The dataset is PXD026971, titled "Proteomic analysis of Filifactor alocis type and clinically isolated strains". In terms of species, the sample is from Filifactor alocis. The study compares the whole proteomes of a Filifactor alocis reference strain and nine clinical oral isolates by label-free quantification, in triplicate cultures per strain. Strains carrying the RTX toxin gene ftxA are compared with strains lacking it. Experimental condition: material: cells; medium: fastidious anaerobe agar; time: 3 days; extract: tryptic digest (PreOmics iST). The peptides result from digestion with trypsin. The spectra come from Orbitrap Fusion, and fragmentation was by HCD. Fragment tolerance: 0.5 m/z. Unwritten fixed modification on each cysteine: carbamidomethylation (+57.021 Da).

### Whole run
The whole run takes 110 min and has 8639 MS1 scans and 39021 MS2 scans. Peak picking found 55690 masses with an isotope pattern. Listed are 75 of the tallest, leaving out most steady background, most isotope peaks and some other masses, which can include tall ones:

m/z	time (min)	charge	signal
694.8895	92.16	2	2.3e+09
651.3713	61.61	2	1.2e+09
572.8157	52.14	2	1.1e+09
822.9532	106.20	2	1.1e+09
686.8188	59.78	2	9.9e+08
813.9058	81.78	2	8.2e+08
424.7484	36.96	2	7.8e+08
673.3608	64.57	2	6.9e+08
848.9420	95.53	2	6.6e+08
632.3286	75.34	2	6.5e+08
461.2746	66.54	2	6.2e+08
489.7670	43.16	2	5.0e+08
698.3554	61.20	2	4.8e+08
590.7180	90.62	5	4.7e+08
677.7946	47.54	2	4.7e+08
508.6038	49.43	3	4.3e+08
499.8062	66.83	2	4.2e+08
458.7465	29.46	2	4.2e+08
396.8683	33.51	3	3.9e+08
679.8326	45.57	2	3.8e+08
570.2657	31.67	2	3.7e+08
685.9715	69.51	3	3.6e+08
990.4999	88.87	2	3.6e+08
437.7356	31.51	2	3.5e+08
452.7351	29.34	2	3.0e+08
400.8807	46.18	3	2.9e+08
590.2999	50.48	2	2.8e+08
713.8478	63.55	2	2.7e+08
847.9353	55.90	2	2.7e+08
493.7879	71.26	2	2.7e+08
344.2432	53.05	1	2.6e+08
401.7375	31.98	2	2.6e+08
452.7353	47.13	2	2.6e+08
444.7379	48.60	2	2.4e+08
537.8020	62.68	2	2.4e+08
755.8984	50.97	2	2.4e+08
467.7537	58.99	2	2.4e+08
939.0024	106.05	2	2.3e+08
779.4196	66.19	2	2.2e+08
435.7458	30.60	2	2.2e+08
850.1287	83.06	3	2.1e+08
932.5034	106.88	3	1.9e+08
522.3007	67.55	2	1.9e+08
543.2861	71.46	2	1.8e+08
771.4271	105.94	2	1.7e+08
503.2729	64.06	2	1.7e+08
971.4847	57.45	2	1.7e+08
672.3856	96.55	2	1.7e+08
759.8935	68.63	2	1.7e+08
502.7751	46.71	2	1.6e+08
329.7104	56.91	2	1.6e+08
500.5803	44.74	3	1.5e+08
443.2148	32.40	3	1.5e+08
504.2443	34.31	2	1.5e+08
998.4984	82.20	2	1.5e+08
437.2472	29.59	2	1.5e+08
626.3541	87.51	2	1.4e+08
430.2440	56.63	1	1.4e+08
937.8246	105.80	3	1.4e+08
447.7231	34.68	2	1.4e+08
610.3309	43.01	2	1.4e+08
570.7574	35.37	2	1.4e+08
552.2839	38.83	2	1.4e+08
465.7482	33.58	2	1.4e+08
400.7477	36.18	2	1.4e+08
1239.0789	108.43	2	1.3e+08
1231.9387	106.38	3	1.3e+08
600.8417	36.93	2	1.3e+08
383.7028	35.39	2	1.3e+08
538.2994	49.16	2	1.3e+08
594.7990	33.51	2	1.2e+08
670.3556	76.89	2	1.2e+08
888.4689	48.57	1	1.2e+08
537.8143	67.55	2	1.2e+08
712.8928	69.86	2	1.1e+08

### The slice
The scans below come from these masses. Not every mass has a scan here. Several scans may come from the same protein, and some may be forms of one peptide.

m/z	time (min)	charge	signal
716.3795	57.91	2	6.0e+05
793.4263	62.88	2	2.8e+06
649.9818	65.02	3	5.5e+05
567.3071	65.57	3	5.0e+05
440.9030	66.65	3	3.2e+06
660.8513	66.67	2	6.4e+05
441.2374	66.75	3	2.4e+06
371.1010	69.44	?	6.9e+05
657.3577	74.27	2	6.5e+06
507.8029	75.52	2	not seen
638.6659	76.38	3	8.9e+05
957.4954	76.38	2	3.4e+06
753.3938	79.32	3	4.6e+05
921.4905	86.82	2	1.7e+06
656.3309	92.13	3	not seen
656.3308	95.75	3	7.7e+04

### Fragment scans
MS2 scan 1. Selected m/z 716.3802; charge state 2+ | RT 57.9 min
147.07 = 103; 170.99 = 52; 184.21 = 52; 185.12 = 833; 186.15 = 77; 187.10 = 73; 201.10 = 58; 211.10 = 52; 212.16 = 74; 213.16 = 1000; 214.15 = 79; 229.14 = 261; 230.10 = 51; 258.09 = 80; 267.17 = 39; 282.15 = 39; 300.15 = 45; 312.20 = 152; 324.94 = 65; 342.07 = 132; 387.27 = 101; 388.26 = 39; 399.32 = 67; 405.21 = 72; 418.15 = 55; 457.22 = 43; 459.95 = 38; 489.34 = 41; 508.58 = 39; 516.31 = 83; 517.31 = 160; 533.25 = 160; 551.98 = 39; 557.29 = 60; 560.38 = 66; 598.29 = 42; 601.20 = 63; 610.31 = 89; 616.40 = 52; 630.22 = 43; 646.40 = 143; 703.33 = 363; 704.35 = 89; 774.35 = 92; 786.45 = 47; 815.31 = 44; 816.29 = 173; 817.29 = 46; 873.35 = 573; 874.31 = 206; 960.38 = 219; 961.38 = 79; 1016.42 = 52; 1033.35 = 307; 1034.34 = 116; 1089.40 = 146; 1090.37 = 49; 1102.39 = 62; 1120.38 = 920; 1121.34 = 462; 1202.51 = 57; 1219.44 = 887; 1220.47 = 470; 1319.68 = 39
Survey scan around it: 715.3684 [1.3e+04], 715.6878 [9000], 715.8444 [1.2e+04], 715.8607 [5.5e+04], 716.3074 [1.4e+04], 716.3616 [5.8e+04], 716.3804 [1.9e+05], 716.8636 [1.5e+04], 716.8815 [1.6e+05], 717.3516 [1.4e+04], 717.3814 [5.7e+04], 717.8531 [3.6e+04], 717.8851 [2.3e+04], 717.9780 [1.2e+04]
Labelled peaks:
147.07,y1 +K
405.21,y3 +EE
533.25,y4 +Q
646.40,y5 +I
703.33,y6 +G
816.29,y7 +L
873.35,y8 +G
1033.35,y9 +C
517.31,y9^2
1120.38,y10 +S
1219.44,y11 +V
610.31,y11^2
213.16,b2 +IV
312.20,b3 +V
399.32,b4 +S
616.40,b6 +CG
786.45,b8 +LG
258.09,y2-H2O
387.27,y3-H2O
516.31,y4-NH3
1016.42,y9-NH3
1102.39,y10-H2O
1202.51,y11-NH3
598.29,b6-H2O
185.12,a2
704.35,y6 isotope
817.29,y7 isotope
874.31,y8 isotope
1034.34,y9 isotope
1121.34,y10 isotope
1220.47,y11 isotope
Assignment: IVVSCGLGIQEEK [99%]
Protein: Electron transfer flavoprotein FAD-binding domain protein (etfA, D6GU06)

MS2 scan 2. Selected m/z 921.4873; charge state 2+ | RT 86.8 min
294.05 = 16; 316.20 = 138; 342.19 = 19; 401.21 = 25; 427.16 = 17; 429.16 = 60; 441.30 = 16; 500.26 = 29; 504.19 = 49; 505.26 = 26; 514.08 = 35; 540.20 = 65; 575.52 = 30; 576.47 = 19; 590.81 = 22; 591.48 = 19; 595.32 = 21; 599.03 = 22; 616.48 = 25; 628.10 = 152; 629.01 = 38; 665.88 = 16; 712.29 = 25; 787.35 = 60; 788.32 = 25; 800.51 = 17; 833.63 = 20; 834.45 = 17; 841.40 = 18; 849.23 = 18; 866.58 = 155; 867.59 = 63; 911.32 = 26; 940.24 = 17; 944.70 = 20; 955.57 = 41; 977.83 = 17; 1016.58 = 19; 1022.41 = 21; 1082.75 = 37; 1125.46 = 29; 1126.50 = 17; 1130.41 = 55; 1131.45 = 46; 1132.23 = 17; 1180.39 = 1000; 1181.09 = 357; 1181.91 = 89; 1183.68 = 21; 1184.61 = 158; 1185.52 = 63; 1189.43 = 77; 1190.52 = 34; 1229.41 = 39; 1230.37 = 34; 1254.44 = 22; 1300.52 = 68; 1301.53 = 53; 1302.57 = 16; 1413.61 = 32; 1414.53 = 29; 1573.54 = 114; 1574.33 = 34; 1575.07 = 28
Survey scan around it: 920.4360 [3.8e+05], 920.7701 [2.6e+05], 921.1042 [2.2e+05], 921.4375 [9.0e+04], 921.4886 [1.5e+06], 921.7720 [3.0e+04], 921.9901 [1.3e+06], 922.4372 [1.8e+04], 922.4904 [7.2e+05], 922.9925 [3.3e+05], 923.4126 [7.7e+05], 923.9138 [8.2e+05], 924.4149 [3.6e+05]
Labelled peaks:
294.05,y2 +FK
504.19,y4 +PI
787.35,y7 +PN(deam)A
1130.41,y10 +NND
1229.41,y11 +V
1300.52,y12 +A
1413.61,y13 +I
316.20,b3 +SDL
429.16,b4 +I
712.29,b7 +IAV
595.32,b6-H2O
401.21,a4
788.32,y7 isotope
1131.45,y10 isotope
1230.37,y11 isotope
1301.53,y12 isotope
1414.53,y13 isotope
Assignment: SDLIIAVNNDPN(deam)APIFK [85%] / none of these [15%]
Protein: Electron transfer flavoprotein FAD-binding domain protein (etfA, D6GU06)

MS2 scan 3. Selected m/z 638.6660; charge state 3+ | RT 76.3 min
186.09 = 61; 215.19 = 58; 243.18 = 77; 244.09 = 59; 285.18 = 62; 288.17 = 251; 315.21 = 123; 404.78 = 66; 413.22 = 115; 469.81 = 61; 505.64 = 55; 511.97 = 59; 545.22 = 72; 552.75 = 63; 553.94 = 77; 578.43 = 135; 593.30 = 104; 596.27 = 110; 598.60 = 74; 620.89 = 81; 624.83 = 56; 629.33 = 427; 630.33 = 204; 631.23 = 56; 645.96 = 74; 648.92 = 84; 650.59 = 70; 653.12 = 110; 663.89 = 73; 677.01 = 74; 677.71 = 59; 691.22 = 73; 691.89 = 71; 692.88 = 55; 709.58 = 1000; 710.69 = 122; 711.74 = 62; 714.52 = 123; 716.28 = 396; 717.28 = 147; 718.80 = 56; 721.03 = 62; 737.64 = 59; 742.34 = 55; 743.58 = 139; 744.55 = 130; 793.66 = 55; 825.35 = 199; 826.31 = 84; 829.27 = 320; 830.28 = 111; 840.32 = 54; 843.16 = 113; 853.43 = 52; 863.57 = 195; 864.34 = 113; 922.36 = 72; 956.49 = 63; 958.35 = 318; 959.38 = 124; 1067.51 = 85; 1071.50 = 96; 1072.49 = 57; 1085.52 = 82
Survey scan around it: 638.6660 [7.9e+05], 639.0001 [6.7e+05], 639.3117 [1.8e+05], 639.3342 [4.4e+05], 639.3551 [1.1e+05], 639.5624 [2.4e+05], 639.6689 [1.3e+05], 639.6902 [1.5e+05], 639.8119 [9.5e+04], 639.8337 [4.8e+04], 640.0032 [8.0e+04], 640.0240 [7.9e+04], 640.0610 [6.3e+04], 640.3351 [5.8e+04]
Labelled peaks:
288.17,y2 +IR
629.33,y5 +PED
315.21,y5^2
716.28,y6 +S
829.27,y7 +L
958.35,y8 +E
1071.50,y9 +I
186.09,b2 +QG
285.18,b3 +V
742.34,b7
843.16,b8 +T
956.49,b9 +I
1085.52,b10 +E
691.89,b13^2 +LSP
596.27,b6-NH3
825.35,b8-H2O
413.22,b8-H2O^2
469.81,b9-H2O^2
1067.51,b10-H2O
630.33,y5 isotope
717.28,y6 isotope
826.31,b8-H2O isotope
830.28,y7 isotope
959.38,y8 isotope
1072.49,y9 isotope
Assignment: QGVITNETIELSPEDIR [99%]
Protein: Electron transfer flavoprotein FAD-binding domain protein (etfA, D6GU06)

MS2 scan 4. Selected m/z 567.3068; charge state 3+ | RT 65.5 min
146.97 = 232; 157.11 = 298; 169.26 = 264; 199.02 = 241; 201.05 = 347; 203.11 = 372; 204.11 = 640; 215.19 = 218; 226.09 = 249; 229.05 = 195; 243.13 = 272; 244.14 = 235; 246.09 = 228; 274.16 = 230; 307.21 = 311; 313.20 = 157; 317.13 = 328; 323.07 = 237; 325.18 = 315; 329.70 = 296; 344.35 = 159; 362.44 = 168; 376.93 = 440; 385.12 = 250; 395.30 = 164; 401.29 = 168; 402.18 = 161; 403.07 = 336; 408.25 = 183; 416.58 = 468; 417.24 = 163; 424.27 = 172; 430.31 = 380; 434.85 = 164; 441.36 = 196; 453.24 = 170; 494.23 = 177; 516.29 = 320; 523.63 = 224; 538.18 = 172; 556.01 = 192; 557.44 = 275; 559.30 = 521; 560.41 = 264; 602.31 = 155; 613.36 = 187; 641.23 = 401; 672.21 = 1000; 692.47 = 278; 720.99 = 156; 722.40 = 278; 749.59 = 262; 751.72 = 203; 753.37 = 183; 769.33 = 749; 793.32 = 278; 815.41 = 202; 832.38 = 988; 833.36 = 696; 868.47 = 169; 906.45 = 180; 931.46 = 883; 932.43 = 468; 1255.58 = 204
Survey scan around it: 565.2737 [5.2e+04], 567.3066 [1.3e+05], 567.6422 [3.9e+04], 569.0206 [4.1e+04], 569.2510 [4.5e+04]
Labelled peaks:
146.97,y1 +K
204.11,y2 +G
317.13,y3 +L
430.31,y4 +I
559.30,y5 +E
672.21,y6 +L
832.38,y7 +C
416.58,y7^2
931.46,y8 +V
1255.58,y11 +PVQ
749.59,y13^2 +NK
203.11,b2 +SD
641.23,b6
769.33,b7 +Q
385.12,b7^2
868.47,b8 +V
434.85,b8^2
815.41,y7-NH3
692.47,y12^2 or b12^2
932.43,y8 isotope
Assignment: SDNKPVQVCLEILGK [99%]
Protein: Electron transfer flavoprotein FAD-binding domain protein (etfA, D6GU06)

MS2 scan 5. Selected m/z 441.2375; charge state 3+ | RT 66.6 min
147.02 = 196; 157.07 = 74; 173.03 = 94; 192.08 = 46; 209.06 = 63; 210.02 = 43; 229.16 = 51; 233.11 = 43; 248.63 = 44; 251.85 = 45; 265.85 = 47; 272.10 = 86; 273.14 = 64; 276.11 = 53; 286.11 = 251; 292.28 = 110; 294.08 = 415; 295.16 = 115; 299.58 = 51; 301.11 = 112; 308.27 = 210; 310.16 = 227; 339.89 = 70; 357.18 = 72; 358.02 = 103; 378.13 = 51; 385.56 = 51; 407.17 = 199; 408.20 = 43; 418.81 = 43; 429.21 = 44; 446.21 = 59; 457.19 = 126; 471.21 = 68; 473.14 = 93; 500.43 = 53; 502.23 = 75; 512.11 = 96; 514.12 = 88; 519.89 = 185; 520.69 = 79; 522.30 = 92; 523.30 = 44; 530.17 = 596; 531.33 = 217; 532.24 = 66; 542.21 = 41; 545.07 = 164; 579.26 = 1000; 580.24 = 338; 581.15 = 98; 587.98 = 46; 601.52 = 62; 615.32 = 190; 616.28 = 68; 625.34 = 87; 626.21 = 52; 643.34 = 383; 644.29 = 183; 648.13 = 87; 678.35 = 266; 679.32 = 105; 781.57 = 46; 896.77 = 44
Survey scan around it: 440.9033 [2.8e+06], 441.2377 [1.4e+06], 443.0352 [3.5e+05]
Labelled peaks:
147.02,y1 +K
294.08,y2 +F
407.17,y3 +L
522.30,y4 +D
579.26,y5 +G
678.35,y6 +V
173.03,b2 +TA
310.16,b3 +H
473.14,b4 +Y
530.17,b5 +G
643.34,b6 +I
514.12,b10^2
587.98,b11^2 +F
276.11,y2-H2O
512.11,b5-H2O
502.23,a5
408.20,y3 isotope
531.33,b5 isotope
580.24,y5 isotope
644.29,b6 isotope
679.32,y6 isotope
Assignment: TAHYGIVGDLFK at M+1 [99%]
Protein: Electron transfer flavoprotein FAD-binding domain protein (etfA, D6GU06)

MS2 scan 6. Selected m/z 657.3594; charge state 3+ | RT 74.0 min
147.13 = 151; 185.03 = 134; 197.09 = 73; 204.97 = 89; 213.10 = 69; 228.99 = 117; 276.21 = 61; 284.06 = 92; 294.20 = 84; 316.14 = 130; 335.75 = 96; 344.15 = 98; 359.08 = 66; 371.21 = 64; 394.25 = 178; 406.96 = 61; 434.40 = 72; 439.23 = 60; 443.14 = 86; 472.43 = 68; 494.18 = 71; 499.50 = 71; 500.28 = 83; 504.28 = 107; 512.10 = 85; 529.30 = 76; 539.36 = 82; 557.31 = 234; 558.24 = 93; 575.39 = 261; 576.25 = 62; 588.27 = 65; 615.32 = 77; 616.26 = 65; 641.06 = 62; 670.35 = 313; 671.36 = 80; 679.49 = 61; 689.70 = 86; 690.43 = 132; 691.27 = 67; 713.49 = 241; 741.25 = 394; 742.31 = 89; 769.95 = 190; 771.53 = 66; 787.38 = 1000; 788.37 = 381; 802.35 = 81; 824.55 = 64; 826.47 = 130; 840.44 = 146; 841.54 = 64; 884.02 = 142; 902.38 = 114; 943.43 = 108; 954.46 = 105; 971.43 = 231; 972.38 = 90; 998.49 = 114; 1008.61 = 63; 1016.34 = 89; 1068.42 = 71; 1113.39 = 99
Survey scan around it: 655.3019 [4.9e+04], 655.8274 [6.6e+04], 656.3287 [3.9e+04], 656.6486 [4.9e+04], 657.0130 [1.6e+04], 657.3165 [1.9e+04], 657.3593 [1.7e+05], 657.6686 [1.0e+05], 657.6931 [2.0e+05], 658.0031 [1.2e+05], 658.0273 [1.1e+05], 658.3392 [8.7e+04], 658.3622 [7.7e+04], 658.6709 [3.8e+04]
Compared with scan 2, this peptide measures about 128.10 Da heavier. Shared peaks include scan 2's y2, y4 and y7. Shifted by that mass: scan 2's b7 to 840.44 (b8 here).
Labelled peaks:
147.13,y1 +K
294.20,y2 +F
504.28,y4 +PI
575.39,y5 +A
690.43,y6 +N(deam)
787.38,y7 +P
394.25,y7^2
902.38,y8 +D
1016.34,y9 +N
615.32,y11^2 +VN
670.35,b6
335.75,b6^2
741.25,b7 +A
371.21,b7^2
840.44,b8 +V
954.46,b9 +N
1068.42,b10 +N
641.06,b12^2 +DP
276.21,y2-H2O
998.49,y9-H2O
529.30,a5
557.31,b5 or y5-H2O
576.25,y5 isotope
671.36,b6 isotope
691.27,y6 isotope
742.31,b7 isotope
788.37,y7 isotope
841.54,b8 isotope
Assignment: KSDLIIAVNNDPN(deam)APIFK [95%]
Protein: Electron transfer flavoprotein FAD-binding domain protein (etfA, D6GU06)

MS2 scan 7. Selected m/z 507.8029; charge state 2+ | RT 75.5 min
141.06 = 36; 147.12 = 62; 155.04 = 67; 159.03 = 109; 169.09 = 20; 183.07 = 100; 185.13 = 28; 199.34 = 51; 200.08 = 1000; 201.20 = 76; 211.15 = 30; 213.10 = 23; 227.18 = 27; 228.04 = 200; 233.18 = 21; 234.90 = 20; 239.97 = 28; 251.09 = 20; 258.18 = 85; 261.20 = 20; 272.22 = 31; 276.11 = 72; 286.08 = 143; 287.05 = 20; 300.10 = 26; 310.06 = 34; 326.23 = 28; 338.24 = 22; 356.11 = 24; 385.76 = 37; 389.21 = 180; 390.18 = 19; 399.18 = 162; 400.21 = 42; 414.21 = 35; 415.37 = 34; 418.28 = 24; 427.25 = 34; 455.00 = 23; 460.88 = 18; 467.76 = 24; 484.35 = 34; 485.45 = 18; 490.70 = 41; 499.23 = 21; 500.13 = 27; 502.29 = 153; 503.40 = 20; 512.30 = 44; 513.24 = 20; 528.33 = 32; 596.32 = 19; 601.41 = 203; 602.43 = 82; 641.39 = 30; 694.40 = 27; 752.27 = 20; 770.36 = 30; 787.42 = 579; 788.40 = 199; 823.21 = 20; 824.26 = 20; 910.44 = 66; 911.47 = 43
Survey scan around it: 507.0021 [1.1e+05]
Labelled peaks:
147.12,y1 +K
276.11,y2 +E
389.21,y3 +I
502.29,y4 +I
601.41,y5 +V
787.42,y6 +W
228.04,b2 +NI
414.21,b3 +W
258.18,y2-H2O
484.35,y4-H2O
211.15,b2-NH3
200.08,a2
159.03,W immonium
390.18,y3 isotope
503.40,y4 isotope
602.43,y5 isotope
788.40,y6 isotope
Assignment: NIWVIIEK [99%]
Protein: Electron transfer flavoprotein FAD-binding domain protein (etfA, D6GU06)

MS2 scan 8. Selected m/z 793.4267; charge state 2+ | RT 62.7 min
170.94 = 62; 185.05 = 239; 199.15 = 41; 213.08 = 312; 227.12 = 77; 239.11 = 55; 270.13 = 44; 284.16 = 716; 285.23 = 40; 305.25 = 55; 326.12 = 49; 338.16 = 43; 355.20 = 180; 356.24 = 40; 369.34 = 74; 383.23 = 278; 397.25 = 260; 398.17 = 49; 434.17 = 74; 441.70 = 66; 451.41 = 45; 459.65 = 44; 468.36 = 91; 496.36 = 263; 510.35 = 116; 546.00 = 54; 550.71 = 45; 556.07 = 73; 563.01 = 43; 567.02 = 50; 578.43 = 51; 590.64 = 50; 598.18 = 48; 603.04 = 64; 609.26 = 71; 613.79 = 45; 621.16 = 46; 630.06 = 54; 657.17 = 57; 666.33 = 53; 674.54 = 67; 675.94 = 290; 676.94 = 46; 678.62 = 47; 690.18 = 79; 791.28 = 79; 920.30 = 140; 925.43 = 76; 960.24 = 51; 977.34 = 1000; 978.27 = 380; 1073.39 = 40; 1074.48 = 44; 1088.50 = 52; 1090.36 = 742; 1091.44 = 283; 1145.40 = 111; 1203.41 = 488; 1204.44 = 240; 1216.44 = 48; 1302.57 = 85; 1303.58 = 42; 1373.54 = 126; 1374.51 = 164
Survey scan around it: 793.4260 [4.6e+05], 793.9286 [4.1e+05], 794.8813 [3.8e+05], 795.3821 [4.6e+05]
Labelled peaks:
305.25,y3 +SAK
434.17,y4 +E
791.28,y7 +NNE
920.30,y8 +E
977.34,y9 +G
1090.36,y10 +I
1203.41,y11 +L
1302.57,y12 +V
1373.54,y13 +A
213.08,b2 +LV
284.16,b3 +A
383.23,b4 +V
496.36,b5 +L
609.26,b6 +I
666.33,b7 +G
960.24,y9-NH3
1073.39,y10-NH3
185.05,a2
355.20,a4
468.36,a5
978.27,y9 isotope
1091.44,y10 isotope
1204.44,y11 isotope
1303.58,y12 isotope
Assignment: LVAVLIGENNEESAK [99%]
Protein: Electron transfer flavoprotein FAD-binding domain protein (etfA, D6GU06)

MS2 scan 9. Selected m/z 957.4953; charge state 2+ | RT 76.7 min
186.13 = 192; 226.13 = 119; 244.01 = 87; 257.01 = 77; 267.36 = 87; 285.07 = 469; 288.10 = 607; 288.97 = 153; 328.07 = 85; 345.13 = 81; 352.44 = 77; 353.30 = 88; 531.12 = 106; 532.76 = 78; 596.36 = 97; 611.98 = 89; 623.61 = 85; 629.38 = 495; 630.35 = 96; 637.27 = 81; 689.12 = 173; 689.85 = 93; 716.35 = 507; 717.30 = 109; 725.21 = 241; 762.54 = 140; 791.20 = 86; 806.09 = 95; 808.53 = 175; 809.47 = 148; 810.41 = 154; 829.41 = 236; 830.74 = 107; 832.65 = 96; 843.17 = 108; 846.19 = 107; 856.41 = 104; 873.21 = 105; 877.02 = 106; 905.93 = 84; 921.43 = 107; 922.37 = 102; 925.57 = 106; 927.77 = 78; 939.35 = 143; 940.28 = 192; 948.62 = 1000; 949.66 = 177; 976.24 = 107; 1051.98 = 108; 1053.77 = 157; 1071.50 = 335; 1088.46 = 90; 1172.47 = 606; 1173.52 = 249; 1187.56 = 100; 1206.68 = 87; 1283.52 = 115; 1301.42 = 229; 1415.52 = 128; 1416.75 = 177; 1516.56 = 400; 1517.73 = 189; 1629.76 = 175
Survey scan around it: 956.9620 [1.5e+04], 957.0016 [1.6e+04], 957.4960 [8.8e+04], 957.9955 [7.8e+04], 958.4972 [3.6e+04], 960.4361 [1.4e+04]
Same neutral mass as scan 3, in a different charge state and at about the same time. Recurring here: that scan's b2, b3, b8, y2, y5, y6, y7 and y9.
Labelled peaks:
288.10,y2 +IR
629.38,y5 +PED
716.35,y6 +S
829.41,y7 +L
1071.50,y9 +IE
1172.47,y10 +T
1301.42,y11 +E
1415.52,y12 +N
1516.56,y13 +T
1629.76,y14 +I
186.13,b2 +QG
285.07,b3 +V
843.17,b8
1283.52,y11-H2O
596.36,b6-NH3
725.21,b7-NH3
939.35,b9-NH3
257.01,a3
948.62,precursor-H2O^2
630.35,y5 isotope
717.30,y6 isotope
1173.52,y10 isotope
1517.73,y13 isotope
Assignment: QGVITNETIELSPEDIR [99%]
Protein: Electron transfer flavoprotein FAD-binding domain protein (etfA, D6GU06)

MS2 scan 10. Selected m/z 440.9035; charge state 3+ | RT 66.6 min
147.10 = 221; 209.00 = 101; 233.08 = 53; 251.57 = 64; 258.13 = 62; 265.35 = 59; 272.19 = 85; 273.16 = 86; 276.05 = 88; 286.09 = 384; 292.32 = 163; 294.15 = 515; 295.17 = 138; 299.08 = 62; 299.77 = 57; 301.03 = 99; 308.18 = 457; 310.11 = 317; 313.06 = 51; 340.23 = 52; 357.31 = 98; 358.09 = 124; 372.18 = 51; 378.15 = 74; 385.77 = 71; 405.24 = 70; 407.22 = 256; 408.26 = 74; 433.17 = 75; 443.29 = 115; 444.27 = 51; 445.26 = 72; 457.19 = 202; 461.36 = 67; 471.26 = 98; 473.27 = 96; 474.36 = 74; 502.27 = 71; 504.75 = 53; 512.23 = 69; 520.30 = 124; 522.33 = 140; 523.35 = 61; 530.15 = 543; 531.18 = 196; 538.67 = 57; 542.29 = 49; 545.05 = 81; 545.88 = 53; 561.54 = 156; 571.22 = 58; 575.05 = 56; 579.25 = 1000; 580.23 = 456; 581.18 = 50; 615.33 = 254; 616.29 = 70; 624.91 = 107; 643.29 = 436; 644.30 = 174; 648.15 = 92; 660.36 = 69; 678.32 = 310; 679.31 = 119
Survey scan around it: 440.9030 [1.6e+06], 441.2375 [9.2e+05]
Labelled peaks:
147.10,y1 +K
294.15,y2 +F
407.22,y3 +L
522.33,y4 +D
579.25,y5 +G
678.32,y6 +V
310.11,b3 +TAH
473.27,b4 +Y
530.15,b5 +G
643.29,b6 +I
660.36,y6-H2O
512.23,b5-H2O
408.26,y3 isotope
523.35,y4 isotope
531.18,b5 isotope
580.23,y5 isotope
644.30,b6 isotope
679.31,y6 isotope
Assignment: TAHYGIVGDLFK [99%]
Protein: Electron transfer flavoprotein FAD-binding domain protein (etfA, D6GU06)

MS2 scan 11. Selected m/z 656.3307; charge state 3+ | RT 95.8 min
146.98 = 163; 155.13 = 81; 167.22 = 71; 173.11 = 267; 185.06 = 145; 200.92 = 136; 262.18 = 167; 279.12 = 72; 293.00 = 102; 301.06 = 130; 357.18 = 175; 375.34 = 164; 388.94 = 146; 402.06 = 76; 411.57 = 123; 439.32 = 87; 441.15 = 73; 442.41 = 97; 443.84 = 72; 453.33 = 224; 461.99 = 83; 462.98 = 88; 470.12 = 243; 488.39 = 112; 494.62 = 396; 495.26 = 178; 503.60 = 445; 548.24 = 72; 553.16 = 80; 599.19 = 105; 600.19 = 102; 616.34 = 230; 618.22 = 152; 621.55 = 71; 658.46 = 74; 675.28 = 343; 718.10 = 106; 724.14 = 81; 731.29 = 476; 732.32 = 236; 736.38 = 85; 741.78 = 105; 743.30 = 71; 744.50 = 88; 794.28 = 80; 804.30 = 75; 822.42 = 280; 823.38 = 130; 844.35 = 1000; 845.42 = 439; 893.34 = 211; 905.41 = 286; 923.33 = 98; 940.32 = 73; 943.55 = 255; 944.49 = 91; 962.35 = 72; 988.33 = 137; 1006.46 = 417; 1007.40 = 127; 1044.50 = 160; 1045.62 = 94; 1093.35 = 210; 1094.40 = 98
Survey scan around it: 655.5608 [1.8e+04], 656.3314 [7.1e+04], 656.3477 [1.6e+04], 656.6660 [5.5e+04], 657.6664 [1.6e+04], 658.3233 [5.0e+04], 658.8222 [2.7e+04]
Labelled peaks:
146.98,y1 +K
262.18,y2 +D
375.34,y3 +I
488.39,y4 +L
616.34,y5 +Q
731.29,y6 +D
844.35,y7 +L
943.55,y8 +V
1044.50,y9 +T
301.06,b2 +HY
402.06,b3 +T
618.22,b5 +TD
822.42,b7 +GF
411.57,b7^2
923.33,b8 +T
357.18,y3-H2O
804.30,b7-H2O
905.41,b8-H2O
453.33,b8-H2O^2
1006.46,b9-H2O
794.28,a7
503.60,b9-H2O^2 or b4
675.28,b6 or y12^2
732.32,y6 isotope
823.38,b7 isotope
845.42,y7 isotope
944.49,y8 isotope
1007.40,b9-H2O isotope
1045.62,y9 isotope
Assignment: HYTTDGFTTVLDQLIDK [99%]
Protein: Electron transfer flavoprotein FAD-binding domain protein (etfA, D6GU06)

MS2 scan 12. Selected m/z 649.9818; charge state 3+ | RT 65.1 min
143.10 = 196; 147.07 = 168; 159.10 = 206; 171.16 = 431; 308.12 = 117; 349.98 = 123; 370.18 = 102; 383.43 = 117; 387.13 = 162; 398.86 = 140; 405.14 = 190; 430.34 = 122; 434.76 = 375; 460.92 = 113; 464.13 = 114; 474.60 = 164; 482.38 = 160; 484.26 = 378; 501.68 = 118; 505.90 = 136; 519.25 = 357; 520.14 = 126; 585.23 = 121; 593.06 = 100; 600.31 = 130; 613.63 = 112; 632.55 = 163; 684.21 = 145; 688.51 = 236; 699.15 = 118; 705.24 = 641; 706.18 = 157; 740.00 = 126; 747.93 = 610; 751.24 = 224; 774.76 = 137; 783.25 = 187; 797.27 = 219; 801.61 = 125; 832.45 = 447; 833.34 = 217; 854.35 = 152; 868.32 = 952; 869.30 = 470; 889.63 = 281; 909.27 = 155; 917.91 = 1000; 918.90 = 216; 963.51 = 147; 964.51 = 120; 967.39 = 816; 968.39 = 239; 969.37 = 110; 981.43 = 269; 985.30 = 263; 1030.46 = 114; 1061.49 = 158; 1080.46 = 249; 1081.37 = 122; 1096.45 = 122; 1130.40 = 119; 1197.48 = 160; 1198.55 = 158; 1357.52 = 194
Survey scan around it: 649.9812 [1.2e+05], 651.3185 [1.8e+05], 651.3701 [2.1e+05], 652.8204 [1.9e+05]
Labelled peaks:
147.07,y1 +K
405.14,y3 +EE
519.25,y4 +N
705.24,y5 +W
868.32,y6 +Y
434.76,y6^2
981.43,y7 +I
1096.45,y8 +D
1197.48,y9 +T
1357.52,y10 +C
747.93,y11^2 +H
783.25,y12^2 +A
889.63,y14^2 +LV
917.91,y15^2 +G
171.16,b2 +LG
751.24,b7
967.39,b9 +TD
484.26,b9^2
1080.46,b10 +I
387.13,y3-H2O
143.10,a2
159.10,W immonium
520.14,y4 isotope
706.18,y5 isotope
869.30,y6 isotope
968.39,b9 isotope
1081.37,b10 isotope
Assignment: LGLVAHCTDIYWNEEK [99%]
Protein: Electron transfer flavoprotein FAD-binding domain protein (etfA, D6GU06)

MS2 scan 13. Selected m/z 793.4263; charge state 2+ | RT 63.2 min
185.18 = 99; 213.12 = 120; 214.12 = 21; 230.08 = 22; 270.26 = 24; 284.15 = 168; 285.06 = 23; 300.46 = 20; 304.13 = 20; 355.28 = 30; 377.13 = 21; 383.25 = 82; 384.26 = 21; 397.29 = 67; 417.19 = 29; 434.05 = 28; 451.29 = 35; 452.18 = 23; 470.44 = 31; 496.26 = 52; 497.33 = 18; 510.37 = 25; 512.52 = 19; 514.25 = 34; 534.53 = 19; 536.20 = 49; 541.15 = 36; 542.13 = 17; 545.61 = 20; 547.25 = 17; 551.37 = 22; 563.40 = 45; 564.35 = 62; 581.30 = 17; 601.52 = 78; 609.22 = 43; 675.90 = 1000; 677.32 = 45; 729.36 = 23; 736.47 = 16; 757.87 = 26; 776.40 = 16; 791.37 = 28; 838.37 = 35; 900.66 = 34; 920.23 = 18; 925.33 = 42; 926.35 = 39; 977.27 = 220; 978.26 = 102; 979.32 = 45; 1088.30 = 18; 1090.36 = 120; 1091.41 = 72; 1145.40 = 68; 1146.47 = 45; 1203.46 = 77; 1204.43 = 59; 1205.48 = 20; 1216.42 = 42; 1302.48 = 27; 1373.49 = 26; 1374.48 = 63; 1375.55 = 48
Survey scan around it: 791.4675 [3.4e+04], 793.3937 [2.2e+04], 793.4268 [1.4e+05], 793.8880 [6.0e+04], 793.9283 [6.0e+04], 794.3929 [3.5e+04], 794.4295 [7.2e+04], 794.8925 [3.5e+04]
Same precursor as scan 8 and at about the same time. Recurring here: that scan's b6, y4, y7, y9, y10, y11, y12 and y13.
Labelled peaks:
434.05,y4
563.40,y5 +E
677.32,y6 +N
791.37,y7 +N
977.27,y9 +GE
1090.36,y10 +I
1203.46,y11 +L
1302.48,y12 +V
1373.49,y13 +A
213.12,b2 +LV
284.15,b3 +A
383.25,b4 +V
496.26,b5 +L
609.22,b6 +I
417.19,y4-NH3
185.18,a2
355.28,a4
384.26,b4 isotope
497.33,b5 isotope
978.26,y9 isotope
1091.41,y10 isotope
1204.43,y11 isotope
Assignment: LVAVLIGENNEESAK [99%]
Protein: Electron transfer flavoprotein FAD-binding domain protein (etfA, D6GU06)

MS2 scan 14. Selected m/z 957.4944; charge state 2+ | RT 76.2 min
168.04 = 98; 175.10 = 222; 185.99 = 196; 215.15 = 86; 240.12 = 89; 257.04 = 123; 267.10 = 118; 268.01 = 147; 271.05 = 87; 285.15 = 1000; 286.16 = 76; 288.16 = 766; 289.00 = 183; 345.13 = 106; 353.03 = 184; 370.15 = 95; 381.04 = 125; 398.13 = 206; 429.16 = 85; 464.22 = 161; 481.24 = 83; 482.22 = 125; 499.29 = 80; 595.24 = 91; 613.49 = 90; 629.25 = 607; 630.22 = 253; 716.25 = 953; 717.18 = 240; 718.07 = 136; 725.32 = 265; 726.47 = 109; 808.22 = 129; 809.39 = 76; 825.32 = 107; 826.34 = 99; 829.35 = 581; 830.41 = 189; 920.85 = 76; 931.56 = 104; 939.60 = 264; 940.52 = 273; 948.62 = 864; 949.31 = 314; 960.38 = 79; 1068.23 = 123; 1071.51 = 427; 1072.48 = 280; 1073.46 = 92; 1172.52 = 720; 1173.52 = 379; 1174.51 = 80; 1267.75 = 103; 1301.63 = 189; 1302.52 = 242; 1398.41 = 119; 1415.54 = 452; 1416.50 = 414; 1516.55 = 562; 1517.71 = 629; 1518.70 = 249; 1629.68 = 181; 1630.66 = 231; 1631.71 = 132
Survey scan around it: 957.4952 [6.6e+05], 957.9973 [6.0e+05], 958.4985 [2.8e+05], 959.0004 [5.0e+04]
The same precursor as scan 9 and at about the same time. Shared peaks include that scan's y6, y7, y9, y10, y11, y12, y13 and y14.
Labelled peaks:
175.10,y1 +R
288.16,y2 +I
629.25,y5 +PED
716.25,y6 +S
829.35,y7 +L
1071.51,y9 +IE
1172.52,y10 +T
1301.63,y11 +E
1415.54,y12 +N
1516.55,y13 +T
1629.68,y14 +I
185.99,b2 +QG
285.15,b3 +V
398.13,b4 +I
499.29,b5 +T
271.05,y2-NH3
168.04,b2-H2O
267.10,b3-H2O
268.01,b3-NH3
381.04,b4-NH3
481.24,b5-H2O
482.22,b5-NH3
595.24,b6-H2O
725.32,b7-NH3
825.32,b8-H2O
257.04,a3
370.15,a4
948.62,precursor-H2O^2
949.31,precursor-NH3^2
630.22,y5 isotope
717.18,y6 isotope
726.47,b7-NH3 isotope
830.41,y7 isotope
1072.48,y9 isotope
1173.52,y10 isotope
1416.50,y12 isotope
1517.71,y13 isotope
Assignment: QGVITNETIELSPEDIR [99%]
Protein: Electron transfer flavoprotein FAD-binding domain protein (etfA, D6GU06)

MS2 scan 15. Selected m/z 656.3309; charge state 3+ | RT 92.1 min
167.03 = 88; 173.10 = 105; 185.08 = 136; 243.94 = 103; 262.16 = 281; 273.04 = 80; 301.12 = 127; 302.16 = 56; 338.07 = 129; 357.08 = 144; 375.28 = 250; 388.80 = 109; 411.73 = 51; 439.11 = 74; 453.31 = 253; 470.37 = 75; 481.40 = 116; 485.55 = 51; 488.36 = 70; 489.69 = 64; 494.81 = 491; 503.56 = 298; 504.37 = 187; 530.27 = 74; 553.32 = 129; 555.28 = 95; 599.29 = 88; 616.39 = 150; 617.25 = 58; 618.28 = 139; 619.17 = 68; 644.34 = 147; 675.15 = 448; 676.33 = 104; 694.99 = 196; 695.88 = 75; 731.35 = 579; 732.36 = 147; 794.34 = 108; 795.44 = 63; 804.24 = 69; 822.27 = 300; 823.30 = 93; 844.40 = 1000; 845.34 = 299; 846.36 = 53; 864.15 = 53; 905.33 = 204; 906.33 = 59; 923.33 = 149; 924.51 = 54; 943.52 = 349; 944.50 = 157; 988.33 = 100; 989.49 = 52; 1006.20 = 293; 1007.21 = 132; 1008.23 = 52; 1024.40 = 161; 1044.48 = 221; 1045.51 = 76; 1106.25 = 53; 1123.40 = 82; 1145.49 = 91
The same precursor as scan 11, but 4 min earlier. Recurring here: scan 11's y2, y3, y4, y5, y6, y7, y8 and y9.
Labelled peaks:
262.16,y2 +DK
375.28,y3 +I
488.36,y4 +L
616.39,y5 +Q
731.35,y6 +D
844.40,y7 +L
943.52,y8 +V
1044.48,y9 +T
1145.49,y10 +T
301.12,b2 +HY
618.28,b5 +TTD
675.15,b6 +G
338.07,b6^2
822.27,b7 +F
411.73,b7^2
923.33,b8 +T
1024.40,b9 +T
1123.40,b10 +V
470.37,y4-H2O
599.29,y5-NH3
804.24,b7-H2O
905.33,b8-H2O
453.31,b8-H2O^2
553.32,b10-H2O^2
273.04,a2
794.34,a7
617.25,y5 isotope
619.17,b5 isotope
732.36,y6 isotope
823.30,b7 isotope
845.34,y7 isotope
906.33,b8-H2O isotope
924.51,b8 isotope
944.50,y8 isotope
1045.51,y9 isotope
Assignment: HYTTDGFTTVLDQLIDK [99%]
Protein: Electron transfer flavoprotein FAD-binding domain protein (etfA, D6GU06)

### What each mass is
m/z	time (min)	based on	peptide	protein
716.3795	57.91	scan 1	IVVSCGLGIQEEK	etfA
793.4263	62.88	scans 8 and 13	LVAVLIGENNEESAK	etfA
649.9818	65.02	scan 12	LGLVAHCTDIYWNEEK	etfA
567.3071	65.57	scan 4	SDNKPVQVCLEILGK	etfA
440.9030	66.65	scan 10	TAHYGIVGDLFK	etfA
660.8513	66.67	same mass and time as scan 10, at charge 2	TAHYGIVGDLFK	etfA
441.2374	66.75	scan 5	TAHYGIVGDLFK at M+1	etfA
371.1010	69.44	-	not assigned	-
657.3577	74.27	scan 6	KSDLIIAVNNDPN(deam)APIFK	etfA
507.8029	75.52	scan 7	NIWVIIEK	etfA
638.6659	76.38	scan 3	QGVITNETIELSPEDIR	etfA
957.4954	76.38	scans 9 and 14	QGVITNETIELSPEDIR	etfA
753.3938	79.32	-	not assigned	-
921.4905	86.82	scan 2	SDLIIAVNNDPN(deam)APIFK	etfA
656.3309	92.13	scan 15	HYTTDGFTTVLDQLIDK	etfA
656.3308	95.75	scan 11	HYTTDGFTTVLDQLIDK	etfA

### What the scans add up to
- Scans 1, 2, 3, 4, 5, 6, 7, 8, 9, 10, 11, 12, 13, 14 and 15: 10 peptides of Electron transfer flavoprotein FAD-binding domain protein (etfA, D6GU06). These scans cover residues 5-27, 39-53, 73-89, 116-131, 175-191, 215-227 and 290-319 of its 332 residues.